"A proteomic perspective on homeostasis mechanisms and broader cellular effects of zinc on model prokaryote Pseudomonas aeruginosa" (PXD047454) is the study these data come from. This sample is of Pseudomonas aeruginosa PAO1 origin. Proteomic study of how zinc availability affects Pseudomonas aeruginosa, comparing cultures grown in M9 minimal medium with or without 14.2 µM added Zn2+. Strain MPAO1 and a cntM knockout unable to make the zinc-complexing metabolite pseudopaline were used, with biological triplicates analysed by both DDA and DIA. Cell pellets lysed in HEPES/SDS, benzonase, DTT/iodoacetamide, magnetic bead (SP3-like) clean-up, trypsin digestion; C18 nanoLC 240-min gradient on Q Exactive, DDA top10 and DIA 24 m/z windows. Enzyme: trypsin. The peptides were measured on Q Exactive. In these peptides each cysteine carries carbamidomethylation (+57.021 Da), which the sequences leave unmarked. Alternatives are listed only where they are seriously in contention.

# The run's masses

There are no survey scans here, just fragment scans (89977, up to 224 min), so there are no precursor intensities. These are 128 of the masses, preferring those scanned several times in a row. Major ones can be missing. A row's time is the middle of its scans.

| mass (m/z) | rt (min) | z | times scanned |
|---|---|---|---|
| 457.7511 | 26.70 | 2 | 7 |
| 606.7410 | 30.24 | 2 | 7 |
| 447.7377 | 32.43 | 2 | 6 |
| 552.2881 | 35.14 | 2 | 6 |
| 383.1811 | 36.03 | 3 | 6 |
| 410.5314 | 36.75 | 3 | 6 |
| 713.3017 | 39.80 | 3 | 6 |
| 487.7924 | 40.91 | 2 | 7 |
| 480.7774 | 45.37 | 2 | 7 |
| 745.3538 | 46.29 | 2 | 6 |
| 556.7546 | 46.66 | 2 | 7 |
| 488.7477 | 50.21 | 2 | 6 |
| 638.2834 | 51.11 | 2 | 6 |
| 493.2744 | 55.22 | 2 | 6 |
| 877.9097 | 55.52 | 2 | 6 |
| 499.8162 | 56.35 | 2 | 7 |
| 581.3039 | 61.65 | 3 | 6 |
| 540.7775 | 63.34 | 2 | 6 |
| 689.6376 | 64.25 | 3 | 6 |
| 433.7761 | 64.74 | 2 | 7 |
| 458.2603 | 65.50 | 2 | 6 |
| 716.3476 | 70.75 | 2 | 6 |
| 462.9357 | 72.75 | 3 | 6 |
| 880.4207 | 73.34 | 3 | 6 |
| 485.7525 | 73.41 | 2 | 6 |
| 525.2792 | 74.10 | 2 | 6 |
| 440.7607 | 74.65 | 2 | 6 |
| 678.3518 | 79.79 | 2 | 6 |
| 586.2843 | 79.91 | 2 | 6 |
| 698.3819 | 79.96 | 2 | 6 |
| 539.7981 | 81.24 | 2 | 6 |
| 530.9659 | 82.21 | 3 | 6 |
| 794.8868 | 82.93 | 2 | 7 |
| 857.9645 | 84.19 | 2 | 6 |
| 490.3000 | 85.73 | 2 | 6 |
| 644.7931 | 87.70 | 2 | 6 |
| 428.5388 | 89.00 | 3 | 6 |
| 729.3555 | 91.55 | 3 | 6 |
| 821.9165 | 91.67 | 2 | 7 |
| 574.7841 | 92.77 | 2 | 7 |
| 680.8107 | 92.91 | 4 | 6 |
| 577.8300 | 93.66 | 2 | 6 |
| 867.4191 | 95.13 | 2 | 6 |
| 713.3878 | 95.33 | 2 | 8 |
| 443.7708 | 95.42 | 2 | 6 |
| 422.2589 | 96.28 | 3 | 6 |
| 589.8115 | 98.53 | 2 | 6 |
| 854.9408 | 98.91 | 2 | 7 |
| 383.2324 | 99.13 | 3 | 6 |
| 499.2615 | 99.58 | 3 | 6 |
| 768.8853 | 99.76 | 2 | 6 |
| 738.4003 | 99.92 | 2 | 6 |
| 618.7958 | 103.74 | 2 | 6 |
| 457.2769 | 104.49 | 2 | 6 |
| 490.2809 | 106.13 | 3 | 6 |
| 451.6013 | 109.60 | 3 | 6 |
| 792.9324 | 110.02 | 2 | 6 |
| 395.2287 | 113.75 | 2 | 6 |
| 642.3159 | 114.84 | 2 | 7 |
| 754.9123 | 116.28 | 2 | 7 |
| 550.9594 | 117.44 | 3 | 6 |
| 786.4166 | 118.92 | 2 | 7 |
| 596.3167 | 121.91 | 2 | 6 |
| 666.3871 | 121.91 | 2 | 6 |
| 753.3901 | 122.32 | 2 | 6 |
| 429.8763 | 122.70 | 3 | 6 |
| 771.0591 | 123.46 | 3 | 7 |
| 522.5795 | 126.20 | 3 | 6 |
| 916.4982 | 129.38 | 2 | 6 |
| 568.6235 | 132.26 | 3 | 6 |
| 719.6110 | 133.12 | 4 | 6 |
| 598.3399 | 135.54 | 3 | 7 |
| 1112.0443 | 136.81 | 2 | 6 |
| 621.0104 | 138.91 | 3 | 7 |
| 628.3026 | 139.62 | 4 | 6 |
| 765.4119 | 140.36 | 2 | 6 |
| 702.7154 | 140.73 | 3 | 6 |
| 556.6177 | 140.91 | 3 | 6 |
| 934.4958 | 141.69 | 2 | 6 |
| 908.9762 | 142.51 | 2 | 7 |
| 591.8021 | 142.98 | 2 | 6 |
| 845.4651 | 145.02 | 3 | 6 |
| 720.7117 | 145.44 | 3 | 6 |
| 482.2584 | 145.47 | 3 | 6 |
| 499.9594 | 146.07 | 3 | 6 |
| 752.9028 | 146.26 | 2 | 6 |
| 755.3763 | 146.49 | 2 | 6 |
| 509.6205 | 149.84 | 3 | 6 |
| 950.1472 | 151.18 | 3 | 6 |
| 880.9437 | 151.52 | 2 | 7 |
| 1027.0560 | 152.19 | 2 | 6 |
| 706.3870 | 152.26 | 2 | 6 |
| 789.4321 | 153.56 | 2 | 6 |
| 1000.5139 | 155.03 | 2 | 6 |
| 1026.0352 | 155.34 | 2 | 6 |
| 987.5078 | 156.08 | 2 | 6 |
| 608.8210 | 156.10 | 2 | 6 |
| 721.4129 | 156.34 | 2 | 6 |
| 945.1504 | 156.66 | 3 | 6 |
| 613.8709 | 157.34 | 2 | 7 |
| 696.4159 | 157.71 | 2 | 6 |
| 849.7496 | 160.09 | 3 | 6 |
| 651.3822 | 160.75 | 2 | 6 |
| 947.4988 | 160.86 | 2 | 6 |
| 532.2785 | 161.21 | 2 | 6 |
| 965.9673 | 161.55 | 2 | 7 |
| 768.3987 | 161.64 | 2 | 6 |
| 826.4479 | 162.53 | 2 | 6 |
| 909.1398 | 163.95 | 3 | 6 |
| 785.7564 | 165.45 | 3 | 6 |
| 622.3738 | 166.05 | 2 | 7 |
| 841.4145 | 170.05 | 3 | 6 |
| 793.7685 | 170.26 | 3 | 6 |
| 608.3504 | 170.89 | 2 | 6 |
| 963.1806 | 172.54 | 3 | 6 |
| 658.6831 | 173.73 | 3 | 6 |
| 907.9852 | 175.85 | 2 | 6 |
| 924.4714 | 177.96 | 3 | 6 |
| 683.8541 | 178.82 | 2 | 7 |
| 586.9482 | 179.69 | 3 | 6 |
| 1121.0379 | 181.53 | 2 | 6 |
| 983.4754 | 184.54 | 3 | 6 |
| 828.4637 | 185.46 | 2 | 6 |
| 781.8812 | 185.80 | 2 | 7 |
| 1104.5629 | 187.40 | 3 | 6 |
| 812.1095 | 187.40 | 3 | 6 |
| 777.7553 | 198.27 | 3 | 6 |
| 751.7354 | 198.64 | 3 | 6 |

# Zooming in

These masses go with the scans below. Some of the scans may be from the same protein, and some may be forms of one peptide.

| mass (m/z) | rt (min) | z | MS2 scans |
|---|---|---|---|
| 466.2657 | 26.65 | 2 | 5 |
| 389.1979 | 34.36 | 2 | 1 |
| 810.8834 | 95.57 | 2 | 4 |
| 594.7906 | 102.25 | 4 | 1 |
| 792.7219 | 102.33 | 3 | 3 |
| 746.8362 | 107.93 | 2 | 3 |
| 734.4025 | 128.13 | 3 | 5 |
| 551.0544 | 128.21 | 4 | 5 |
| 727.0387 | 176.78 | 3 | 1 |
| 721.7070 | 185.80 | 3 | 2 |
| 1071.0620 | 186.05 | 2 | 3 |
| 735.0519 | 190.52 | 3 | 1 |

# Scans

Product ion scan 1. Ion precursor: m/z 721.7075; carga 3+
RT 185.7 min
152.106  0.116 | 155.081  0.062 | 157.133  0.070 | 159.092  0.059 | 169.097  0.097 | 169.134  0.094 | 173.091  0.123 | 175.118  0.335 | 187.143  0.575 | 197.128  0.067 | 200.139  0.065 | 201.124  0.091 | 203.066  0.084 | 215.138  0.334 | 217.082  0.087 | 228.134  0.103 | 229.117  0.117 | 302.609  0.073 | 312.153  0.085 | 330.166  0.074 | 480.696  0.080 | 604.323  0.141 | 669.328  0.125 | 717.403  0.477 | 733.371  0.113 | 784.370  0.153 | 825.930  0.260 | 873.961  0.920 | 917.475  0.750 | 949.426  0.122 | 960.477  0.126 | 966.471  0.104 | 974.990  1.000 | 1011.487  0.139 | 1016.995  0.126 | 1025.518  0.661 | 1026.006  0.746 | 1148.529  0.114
Assignments: y1 (175.118); y5 (604.323); y6 (717.403); y13++ (733.371); y16++ (873.961); y17++ (917.475); y18++ (974.990); y19++ (1025.518); b2 (215.138); b3 (330.166); y18-NH3++ (966.471); y19-NH3++ (1016.995); b2-H2O (197.128); b3-H2O (312.153); a2 (187.143); PA internal (169.097); DL-CO internal (201.124); DS internal (203.066); TD internal (217.082); DL internal (229.117)
Match: LTDSPAILAIGEQDLGLQMR, carrying a sodium ion in place of a proton (+21.982 Da) at an undetermined site (weak)
From: Chaperone protein HtpG (htpG, Q9I3C5), if the peptide is right

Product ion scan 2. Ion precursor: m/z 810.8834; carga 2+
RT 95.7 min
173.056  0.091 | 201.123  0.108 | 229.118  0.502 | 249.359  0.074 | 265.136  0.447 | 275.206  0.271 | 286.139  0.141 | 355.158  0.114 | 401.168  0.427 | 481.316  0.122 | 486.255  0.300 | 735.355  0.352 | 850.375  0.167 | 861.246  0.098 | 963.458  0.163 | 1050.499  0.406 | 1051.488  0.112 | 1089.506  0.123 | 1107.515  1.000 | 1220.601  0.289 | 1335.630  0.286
Assignments: y2 (275.206); y6 (735.355); y7 (850.375); y8 (963.458); y9 (1050.499); y10 (1107.515); y11 (1220.601); y12 (1335.630); b2 (173.056); b3 (286.139); b4 (401.168); y10-H2O (1089.506); SL internal (201.123); DL internal (229.118)
Match: GDLDLGSLDSEEDKK (very strong)
From: Chaperone protein HtpG (htpG, Q9I3C5)

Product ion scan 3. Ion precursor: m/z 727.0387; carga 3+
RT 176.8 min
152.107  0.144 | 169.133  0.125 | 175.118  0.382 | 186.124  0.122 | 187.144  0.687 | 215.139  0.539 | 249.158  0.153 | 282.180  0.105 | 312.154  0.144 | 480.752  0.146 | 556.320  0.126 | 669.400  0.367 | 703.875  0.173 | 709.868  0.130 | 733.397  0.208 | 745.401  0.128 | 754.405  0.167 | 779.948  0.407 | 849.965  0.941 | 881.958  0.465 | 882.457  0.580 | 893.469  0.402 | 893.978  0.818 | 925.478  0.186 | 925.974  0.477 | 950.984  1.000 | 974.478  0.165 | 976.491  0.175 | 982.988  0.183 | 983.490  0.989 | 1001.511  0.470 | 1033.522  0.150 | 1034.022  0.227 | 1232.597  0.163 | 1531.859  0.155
Assignments: y1 (175.118); y6 (733.397); y8 (976.491); y16++ (881.958); y17++ (925.478); y18++ (982.988); y19++ (1033.522); b2 (215.139); y5-CH4SO (556.320); y6-CH4SO (669.400); y16-CH4SO++ (849.965); y18-CH4SO++ (950.984); y18-NH3++ (974.478); y19-CH4SO++ (1001.511); b3-H2O (312.154); a2 (187.144); PAI internal (282.180); y16++ isotope (882.457); y19++ isotope (1034.022)
Match: LTDSPAILAIGEQDLGLQM[+15.9949]R plus a sodium ion in place of a proton (+21.982 Da), site not determined (weak)
From: Chaperone protein HtpG (htpG, Q9I3C5), if the peptide is right

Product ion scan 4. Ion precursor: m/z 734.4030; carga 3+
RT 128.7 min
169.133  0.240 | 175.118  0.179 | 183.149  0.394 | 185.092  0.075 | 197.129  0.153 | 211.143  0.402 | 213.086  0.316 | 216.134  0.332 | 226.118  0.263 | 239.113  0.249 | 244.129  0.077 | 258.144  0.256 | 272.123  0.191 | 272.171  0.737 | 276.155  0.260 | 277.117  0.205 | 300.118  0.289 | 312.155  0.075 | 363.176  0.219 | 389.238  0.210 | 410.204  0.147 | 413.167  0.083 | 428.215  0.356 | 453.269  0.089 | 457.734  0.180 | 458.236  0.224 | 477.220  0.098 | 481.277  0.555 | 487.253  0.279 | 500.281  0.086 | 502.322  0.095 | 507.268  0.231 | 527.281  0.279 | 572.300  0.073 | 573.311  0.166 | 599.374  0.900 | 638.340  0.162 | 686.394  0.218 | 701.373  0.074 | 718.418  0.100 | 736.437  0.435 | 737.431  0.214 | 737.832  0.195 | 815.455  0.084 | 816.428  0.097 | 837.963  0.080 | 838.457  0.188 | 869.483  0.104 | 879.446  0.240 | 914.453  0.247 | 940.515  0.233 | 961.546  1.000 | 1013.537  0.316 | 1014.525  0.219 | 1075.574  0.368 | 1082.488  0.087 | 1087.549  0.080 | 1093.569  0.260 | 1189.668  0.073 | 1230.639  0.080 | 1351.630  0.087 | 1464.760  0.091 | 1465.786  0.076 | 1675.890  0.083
Assignments: y2 (276.155); y3 (389.238); y4 (502.322); y5 (599.374); y6 (736.437); y8 (961.546); y8++ (481.277); y9 (1075.574); y14++ (837.963); b2 (197.129); b3 (312.155); b5 (527.281); b9 (1013.537); b9++ (507.268); b13 (1465.786); y2-H2O (258.144); y6-H2O (718.418); a2 (169.133); PI-CO internal (183.149); PD-CO internal (185.092); PI internal (211.143); PD internal (213.086); SK internal (216.134); PQ internal (226.118); FE internal (277.117); PDS internal (300.118); PQH internal (363.176); PDSK internal (428.215); PLIE internal (453.269); NPQH internal (477.220); PIFE internal (487.253); PQHPL internal (573.311); PQHPLI internal (686.394)
Match: VPDSKPIFEINPQHPLIEK (very strong)
From: Chaperone protein HtpG (htpG, Q9I3C5)

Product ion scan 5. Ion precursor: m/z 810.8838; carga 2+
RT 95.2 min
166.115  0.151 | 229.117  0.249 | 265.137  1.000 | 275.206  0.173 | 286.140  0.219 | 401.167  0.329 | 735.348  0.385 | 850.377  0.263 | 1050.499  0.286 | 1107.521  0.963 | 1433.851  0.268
Same precursor as scan 2. Recurring here: scan 2's b3, b4, y2, y6, y7, y9 and y10.
Assignments: y2 (275.206); y6 (735.348); y7 (850.377); y9 (1050.499); y10 (1107.521); b3 (286.140); b4 (401.167); DL internal (229.117)
Match: GDLDLGSLDSEEDKK (very strong)
From: Chaperone protein HtpG (htpG, Q9I3C5)

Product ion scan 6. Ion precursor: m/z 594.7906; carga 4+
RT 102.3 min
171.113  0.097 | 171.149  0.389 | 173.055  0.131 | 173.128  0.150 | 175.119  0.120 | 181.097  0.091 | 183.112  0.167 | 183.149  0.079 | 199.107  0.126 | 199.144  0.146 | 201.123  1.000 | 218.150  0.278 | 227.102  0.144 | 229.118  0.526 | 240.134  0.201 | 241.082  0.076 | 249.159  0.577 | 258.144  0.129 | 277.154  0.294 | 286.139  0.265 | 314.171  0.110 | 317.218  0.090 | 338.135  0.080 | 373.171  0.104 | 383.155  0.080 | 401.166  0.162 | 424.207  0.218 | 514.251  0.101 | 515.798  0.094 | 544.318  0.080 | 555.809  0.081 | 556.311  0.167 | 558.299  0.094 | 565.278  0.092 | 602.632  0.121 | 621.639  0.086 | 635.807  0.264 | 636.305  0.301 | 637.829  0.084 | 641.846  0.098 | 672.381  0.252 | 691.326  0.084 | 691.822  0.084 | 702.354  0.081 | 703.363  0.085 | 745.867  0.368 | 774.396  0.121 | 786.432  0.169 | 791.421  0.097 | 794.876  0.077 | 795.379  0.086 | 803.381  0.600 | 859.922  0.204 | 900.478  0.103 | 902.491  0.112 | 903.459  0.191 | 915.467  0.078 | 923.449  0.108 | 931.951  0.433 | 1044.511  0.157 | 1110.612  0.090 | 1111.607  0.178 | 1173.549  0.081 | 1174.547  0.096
Relative to scan 2, this peptide measures about 755.38 Da heavier. Shared peaks include scan 2's b2, b3 and b4.
Assignments: y2 (218.150); y3 (317.218); y6 (703.363); y7 (774.396); y8 (902.491); y9++ (515.798); y11++ (637.829); y12++ (702.354); y13++ (745.867); y14++ (803.381); y15++ (859.922); y16+++ (602.632); y17++ (931.951); y17+++ (621.639); b2 (173.055); b3 (286.139); b4 (401.166); b5 (514.251); y2-NH3 (201.123); y14-NH3++ (794.876); y17-NH3++ (923.449); b4-H2O (383.155); a3 (258.144); a4 (373.171); LG internal (171.113); DL internal (229.118); y14-NH3++ isotope (795.379)
Match: GDLDLGSLDSEEDKKAQEEVAK (very strong)
From: Chaperone protein HtpG (htpG, Q9I3C5)

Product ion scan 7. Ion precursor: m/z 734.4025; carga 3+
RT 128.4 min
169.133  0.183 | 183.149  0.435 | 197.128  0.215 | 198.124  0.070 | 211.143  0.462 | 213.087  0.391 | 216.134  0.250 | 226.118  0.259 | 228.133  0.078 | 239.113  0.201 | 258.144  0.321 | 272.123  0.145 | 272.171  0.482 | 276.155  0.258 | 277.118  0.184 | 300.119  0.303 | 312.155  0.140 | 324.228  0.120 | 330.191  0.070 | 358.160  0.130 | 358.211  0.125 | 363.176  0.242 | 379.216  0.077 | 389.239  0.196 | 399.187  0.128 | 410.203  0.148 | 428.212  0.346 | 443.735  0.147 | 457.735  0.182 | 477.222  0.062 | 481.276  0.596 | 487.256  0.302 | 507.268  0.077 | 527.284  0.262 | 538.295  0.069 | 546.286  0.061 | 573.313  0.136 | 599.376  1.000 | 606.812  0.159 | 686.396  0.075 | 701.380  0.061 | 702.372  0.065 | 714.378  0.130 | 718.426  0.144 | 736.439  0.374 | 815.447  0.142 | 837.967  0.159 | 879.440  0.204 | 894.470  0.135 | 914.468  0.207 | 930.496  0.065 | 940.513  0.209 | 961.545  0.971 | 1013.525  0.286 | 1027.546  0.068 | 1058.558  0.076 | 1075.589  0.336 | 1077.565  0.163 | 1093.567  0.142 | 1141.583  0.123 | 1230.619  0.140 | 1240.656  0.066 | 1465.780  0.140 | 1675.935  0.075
The same precursor as scan 4 and at about the same time. Shared peaks include scan 4's y2, y3, y5, y6, y8, y8++, y9 and y14++.
Assignments: y2 (276.155); y3 (389.239); y5 (599.376); y6 (736.439); y8 (961.545); y8++ (481.276); y9 (1075.589); y9++ (538.295); y14++ (837.967); y18+++ (701.380); b2 (197.128); b3 (312.155); b4 (399.187); b5 (527.284); b9 (1013.525); b9++ (507.268); b11 (1240.656); b13 (1465.780); y2-H2O (258.144); y6-H2O (718.426); y9-NH3 (1058.558); a2 (169.133); PI-CO internal (183.149); PQ-CO internal (198.124); PI internal (211.143); PD internal (213.087); SK internal (216.134); PQ internal (226.118); IN internal (228.133); FE internal (277.118); PDS internal (300.119); PLI internal (324.228); PIF internal (358.211); PQH internal (363.176); PDSK internal (428.212); NPQH internal (477.222); PIFE internal (487.256); PQHPL internal (573.313); PQHPLI internal (686.396); PIFEIN internal (714.378)
Match: VPDSKPIFEINPQHPLIEK (very strong)
From: Chaperone protein HtpG (htpG, Q9I3C5)

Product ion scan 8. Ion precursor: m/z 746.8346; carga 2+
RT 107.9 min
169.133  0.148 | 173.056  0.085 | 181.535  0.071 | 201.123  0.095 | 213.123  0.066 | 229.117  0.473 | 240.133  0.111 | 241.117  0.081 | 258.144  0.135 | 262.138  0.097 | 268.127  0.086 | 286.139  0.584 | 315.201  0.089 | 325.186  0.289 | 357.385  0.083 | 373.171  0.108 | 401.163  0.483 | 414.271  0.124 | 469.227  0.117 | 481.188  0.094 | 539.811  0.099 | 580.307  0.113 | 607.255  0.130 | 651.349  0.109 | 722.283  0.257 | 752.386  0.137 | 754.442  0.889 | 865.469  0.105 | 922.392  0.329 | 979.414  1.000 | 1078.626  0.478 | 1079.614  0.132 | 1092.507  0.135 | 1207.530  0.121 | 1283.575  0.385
Compared with scan 2, this peptide measures about 128.10 Da lighter. Shared peaks include scan 2's b2, b3 and b4. Moved by the same mass: scan 2's y6 to 607.255 (y5 here), y7 to 722.283 (y6 here), y9 to 922.392 (y8 here), y10 to 979.414 (y9 here), y11 to 1092.507 (y10 here).
Assignments: y2 (262.138); y5 (607.255); y6 (722.283); y8 (922.392); y9 (979.414); y10 (1092.507); y11 (1207.530); b2 (173.056); b3 (286.139); b4 (401.163); y3-H2O (373.171); b3-H2O (268.127); a3 (258.144); SL internal (201.123); DL internal (229.117)
Match: GDLDLGSLDSEEDK (very strong)
From: Chaperone protein HtpG (htpG, Q9I3C5)

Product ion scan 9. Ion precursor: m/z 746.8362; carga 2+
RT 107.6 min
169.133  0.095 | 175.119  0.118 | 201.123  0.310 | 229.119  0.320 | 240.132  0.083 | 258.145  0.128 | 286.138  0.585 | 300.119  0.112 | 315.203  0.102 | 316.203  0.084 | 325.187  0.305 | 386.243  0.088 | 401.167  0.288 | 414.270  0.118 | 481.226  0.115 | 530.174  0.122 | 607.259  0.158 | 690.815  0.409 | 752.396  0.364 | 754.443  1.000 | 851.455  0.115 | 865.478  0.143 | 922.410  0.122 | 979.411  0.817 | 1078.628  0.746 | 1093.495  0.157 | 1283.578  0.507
Same precursor as scan 8 and at about the same time. The peaks in common include scan 8's b3, b4, y5, y8 and y9.
Assignments: y5 (607.259); y8 (922.410); y9 (979.411); b3 (286.138); b4 (401.167); a3 (258.145)
Match: GDLDLGSLDSEEDK (strong)
From: Chaperone protein HtpG (htpG, Q9I3C5)

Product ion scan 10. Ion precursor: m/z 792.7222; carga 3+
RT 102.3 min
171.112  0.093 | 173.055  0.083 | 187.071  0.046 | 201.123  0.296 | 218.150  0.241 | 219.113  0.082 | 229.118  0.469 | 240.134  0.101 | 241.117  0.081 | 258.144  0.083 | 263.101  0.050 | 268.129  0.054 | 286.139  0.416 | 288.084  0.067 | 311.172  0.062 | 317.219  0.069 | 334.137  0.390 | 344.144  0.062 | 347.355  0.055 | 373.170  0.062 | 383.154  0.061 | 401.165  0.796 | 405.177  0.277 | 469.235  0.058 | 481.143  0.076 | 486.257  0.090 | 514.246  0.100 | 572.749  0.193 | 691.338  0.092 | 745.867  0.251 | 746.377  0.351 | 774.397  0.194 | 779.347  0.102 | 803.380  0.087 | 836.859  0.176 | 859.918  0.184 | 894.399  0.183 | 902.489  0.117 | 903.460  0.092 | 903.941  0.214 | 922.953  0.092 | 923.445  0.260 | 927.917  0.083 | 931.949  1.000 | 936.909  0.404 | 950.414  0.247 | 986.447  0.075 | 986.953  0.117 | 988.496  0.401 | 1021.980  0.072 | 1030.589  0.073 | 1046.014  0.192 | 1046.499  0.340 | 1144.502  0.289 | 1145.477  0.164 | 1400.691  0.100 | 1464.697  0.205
Same neutral mass as scan 6, at another charge and at about the same time. Recurring here: that scan's y2, y3, y7, y8, y13++, y14++, y15++ and y17++.
Assignments: y2 (218.150); y3 (317.219); y7 (774.397); y8 (902.489); y9 (1030.589); y13++ (745.867); y14++ (803.380); y15++ (859.918); y17++ (931.949); y18++ (988.496); y19++ (1046.014); b2 (173.055); b3 (286.139); b4 (401.165); b5 (514.246); y2-NH3 (201.123); y17-H2O++ (922.953); y17-NH3++ (923.445); b3-H2O (268.129); b4-H2O (383.154); a3 (258.144); a4 (373.170); a5 (486.257); LG internal (171.112); DL internal (229.118); DLD internal (344.144)
Match: GDLDLGSLDSEEDKKAQEEVAK (very strong)
From: Chaperone protein HtpG (htpG, Q9I3C5)

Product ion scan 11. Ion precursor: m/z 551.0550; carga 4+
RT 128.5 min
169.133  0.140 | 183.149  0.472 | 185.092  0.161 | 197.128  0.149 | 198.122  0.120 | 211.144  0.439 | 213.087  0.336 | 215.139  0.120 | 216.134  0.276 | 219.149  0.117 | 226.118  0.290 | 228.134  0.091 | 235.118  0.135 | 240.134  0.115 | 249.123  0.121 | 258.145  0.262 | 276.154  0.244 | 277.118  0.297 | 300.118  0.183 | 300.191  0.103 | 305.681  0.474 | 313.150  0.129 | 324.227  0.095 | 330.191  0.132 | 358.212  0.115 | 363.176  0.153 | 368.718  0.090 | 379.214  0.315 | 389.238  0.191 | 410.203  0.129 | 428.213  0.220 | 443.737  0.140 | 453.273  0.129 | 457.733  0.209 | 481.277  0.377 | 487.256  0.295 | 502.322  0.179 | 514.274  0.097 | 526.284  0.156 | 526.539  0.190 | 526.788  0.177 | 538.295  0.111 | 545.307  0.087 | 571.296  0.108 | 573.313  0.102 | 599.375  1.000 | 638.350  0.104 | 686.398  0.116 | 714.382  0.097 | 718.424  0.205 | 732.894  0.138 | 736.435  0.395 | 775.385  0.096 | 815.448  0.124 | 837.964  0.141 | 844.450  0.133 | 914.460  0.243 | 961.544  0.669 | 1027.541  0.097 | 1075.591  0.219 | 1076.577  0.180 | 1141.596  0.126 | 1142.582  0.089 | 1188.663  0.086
Same neutral mass as scan 4, at another charge and at about the same time. Shared peaks include that scan's y3, y4, y5, y6, y8, y8++, y9 and y14++.
Assignments: y2 (276.154); y3 (389.238); y4 (502.322); y5 (599.375); y5++ (300.191); y6 (736.435); y6++ (368.718); y8 (961.544); y8++ (481.277); y9 (1075.591); y9++ (538.295); y10 (1188.663); y12++ (732.894); y14++ (837.964); y18++++ (526.284); b2 (197.128); y2-H2O (258.145); y6-H2O (718.424); a2 (169.133); PDS internal (300.118); PLI internal (324.227); PIF internal (358.212); PQH internal (363.176); PDSK internal (428.213); PLIE internal (453.273); PIFE internal (487.256); PQHPL internal (573.313); PDSKPI internal (638.350); PQHPLI internal (686.398); PIFEIN internal (714.382); y18++++ isotope (526.539); y18++++ 2nd isotope (526.788)
Match: VPDSKPIFEINPQHPLIEK (very strong)
From: Chaperone protein HtpG (htpG, Q9I3C5)

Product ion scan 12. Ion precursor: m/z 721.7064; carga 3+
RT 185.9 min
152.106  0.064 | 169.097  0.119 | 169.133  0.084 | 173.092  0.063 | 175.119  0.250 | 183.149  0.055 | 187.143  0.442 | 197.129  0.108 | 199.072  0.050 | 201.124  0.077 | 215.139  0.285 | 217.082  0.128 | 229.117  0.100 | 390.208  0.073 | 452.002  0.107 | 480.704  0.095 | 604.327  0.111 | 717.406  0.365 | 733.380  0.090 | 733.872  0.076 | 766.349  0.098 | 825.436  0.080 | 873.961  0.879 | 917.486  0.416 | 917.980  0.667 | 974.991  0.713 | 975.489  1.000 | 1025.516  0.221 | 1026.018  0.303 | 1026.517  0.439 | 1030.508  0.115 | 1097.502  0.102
Assignments: y1 (175.119); y5 (604.327); y6 (717.406); y13++ (733.380); y15++ (825.436); y16++ (873.961); y17++ (917.486); y18++ (974.991); y19++ (1025.516); b2 (215.139); b2-H2O (197.129); a2 (187.143); PA internal (169.097); TD-H2O internal (199.072); DL-CO internal (201.124); TD internal (217.082); DL internal (229.117); y17++ isotope (917.980); y18++ isotope (975.489); y19++ isotope (1026.018); y19++ 2nd isotope (1026.517)
Match: LTDSPAILAIGEQDLGLQMR with a sodium ion in place of a proton (+21.982 Da) (unlocalised) (weak)
From: Chaperone protein HtpG (htpG, Q9I3C5), if the peptide is right

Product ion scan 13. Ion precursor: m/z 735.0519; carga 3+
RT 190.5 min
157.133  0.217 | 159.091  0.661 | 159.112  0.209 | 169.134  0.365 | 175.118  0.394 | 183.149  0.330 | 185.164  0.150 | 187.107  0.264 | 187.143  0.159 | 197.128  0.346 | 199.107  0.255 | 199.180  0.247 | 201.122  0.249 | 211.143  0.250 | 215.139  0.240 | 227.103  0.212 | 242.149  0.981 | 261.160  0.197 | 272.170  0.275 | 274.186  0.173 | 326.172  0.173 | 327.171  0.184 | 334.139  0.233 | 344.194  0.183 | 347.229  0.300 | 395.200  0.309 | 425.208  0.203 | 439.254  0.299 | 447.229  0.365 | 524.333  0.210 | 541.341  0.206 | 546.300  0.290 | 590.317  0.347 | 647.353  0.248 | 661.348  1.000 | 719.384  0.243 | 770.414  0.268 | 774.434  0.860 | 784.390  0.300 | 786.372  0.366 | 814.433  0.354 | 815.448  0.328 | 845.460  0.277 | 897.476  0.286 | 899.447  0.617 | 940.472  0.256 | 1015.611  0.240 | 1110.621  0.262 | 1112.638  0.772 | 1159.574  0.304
Assignments: y3 (347.229); y6 (590.317); y7 (661.348); y8 (774.434); y9 (845.460); b3 (334.139); b4 (447.229); b7 (784.390); b8 (897.476); b10 (1159.574)
Match: FGELSHILFDQAALAAGDSLK (very strong)
From: Chaperone protein HtpG (htpG, Q9I3C5)

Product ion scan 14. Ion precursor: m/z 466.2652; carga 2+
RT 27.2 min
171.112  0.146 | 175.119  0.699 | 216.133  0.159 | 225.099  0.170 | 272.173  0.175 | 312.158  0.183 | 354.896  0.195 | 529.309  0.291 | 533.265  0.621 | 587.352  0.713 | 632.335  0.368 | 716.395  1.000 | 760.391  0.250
Assignments: y1 (175.119); y5 (587.352); y6 (716.395); b2 (216.133); GL internal (171.112)
Match: SKEGLIER (strong)
From: Chaperone protein HtpG (htpG, Q9I3C5)

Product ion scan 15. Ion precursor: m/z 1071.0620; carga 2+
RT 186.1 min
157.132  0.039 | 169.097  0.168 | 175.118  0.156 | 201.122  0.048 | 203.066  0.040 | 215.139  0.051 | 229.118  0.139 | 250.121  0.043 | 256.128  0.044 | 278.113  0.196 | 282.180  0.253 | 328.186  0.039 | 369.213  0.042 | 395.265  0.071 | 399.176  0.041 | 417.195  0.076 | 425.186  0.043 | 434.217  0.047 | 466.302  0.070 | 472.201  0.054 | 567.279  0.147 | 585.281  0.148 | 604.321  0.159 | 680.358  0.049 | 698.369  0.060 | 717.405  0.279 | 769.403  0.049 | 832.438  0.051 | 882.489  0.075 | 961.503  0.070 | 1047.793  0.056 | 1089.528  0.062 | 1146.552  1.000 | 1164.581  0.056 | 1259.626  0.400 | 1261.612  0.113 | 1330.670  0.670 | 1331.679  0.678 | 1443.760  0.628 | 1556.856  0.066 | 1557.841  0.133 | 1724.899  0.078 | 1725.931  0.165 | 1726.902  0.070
Assignments: y1 (175.118); y3 (434.217); y5 (604.321); y6 (717.405); y7 (832.438); y9 (1089.528); y10 (1146.552); y11 (1259.626); y12 (1330.670); y13 (1443.760); y14 (1556.856); b2 (215.139); b4 (417.195); b6 (585.281); b7 (698.369); b9 (882.489); b6-H2O (567.279); b7-H2O (680.358); PA internal (169.097); DL-CO internal (201.122); DS internal (203.066); DL internal (229.118); SPA internal (256.128); PAI internal (282.180); SPAI internal (369.213); PAIL internal (395.265); PAILA internal (466.302); y12 isotope (1331.679)
Match: LTDSPAILAIGEQDLGLQMR (very strong)
From: Chaperone protein HtpG (htpG, Q9I3C5)

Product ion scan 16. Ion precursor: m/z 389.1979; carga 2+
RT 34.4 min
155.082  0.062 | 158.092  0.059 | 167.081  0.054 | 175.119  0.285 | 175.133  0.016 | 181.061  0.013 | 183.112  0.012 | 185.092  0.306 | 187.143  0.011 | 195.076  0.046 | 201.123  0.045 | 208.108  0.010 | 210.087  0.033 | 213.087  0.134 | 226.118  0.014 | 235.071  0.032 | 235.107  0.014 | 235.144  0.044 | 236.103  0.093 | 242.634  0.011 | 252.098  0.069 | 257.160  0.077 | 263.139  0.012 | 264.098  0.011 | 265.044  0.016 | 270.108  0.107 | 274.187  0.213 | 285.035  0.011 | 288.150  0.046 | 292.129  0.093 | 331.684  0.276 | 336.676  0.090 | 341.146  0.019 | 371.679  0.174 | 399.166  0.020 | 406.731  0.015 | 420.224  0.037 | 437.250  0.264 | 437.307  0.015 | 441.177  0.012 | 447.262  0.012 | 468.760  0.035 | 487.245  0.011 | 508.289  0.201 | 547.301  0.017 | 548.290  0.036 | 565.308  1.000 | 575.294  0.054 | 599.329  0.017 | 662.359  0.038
Assignments: y1 (175.119); y2 (274.187); y3 (437.250); y4 (508.289); y5 (565.308); y6 (662.359); y6++ (331.684); b2 (213.087); b3 (270.108); b4 (341.146); y1-NH3 (158.092); y2-NH3 (257.160); y3-NH3 (420.224); b2-H2O (195.076); b3-H2O (252.098); a2 (185.092); PG internal (155.082); PGA internal (226.118); AY internal (235.107); YV-CO internal (235.144); YV internal (263.139); GAY internal (292.129)
Match: DPGAYVR (very strong)
From: Chaperone protein HtpG (htpG, Q9I3C5)

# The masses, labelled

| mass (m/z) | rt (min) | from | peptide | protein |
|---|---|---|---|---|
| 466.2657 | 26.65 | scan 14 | SKEGLIER | htpG |
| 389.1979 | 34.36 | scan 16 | DPGAYVR | htpG |
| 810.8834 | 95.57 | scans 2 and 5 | GDLDLGSLDSEEDKK | htpG |
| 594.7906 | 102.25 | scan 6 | GDLDLGSLDSEEDKKAQEEVAK | htpG |
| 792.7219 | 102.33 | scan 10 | GDLDLGSLDSEEDKKAQEEVAK | htpG |
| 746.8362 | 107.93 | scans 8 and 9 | GDLDLGSLDSEEDK | htpG |
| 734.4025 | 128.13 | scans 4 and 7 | VPDSKPIFEINPQHPLIEK | htpG |
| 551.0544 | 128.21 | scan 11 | VPDSKPIFEINPQHPLIEK | htpG |
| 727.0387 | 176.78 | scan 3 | LTDSPAILAIGEQDLGLQM[+15.9949]R with a sodium ion in place of a proton (+21.982 Da) (unlocalised) (only a guess) | htpG, if the peptide is right |
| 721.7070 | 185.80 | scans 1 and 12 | LTDSPAILAIGEQDLGLQMR, carrying a sodium ion in place of a proton (+21.982 Da) at an undetermined site (only a guess) | htpG, if the peptide is right |
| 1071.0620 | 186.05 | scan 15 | LTDSPAILAIGEQDLGLQMR | htpG |
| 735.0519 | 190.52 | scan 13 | FGELSHILFDQAALAAGDSLK | htpG |

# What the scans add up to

- Scans 2, 4, 5, 6, 7, 8, 9, 10, 11, 13, 14, 15 and 16: 8 peptides of Chaperone protein HtpG (htpG, Q9I3C5). These scans cover residues 492-521, 539-558, 568-586 and 596-623 of its 634 residues. Scans 1, 3 and 12 may belong here too.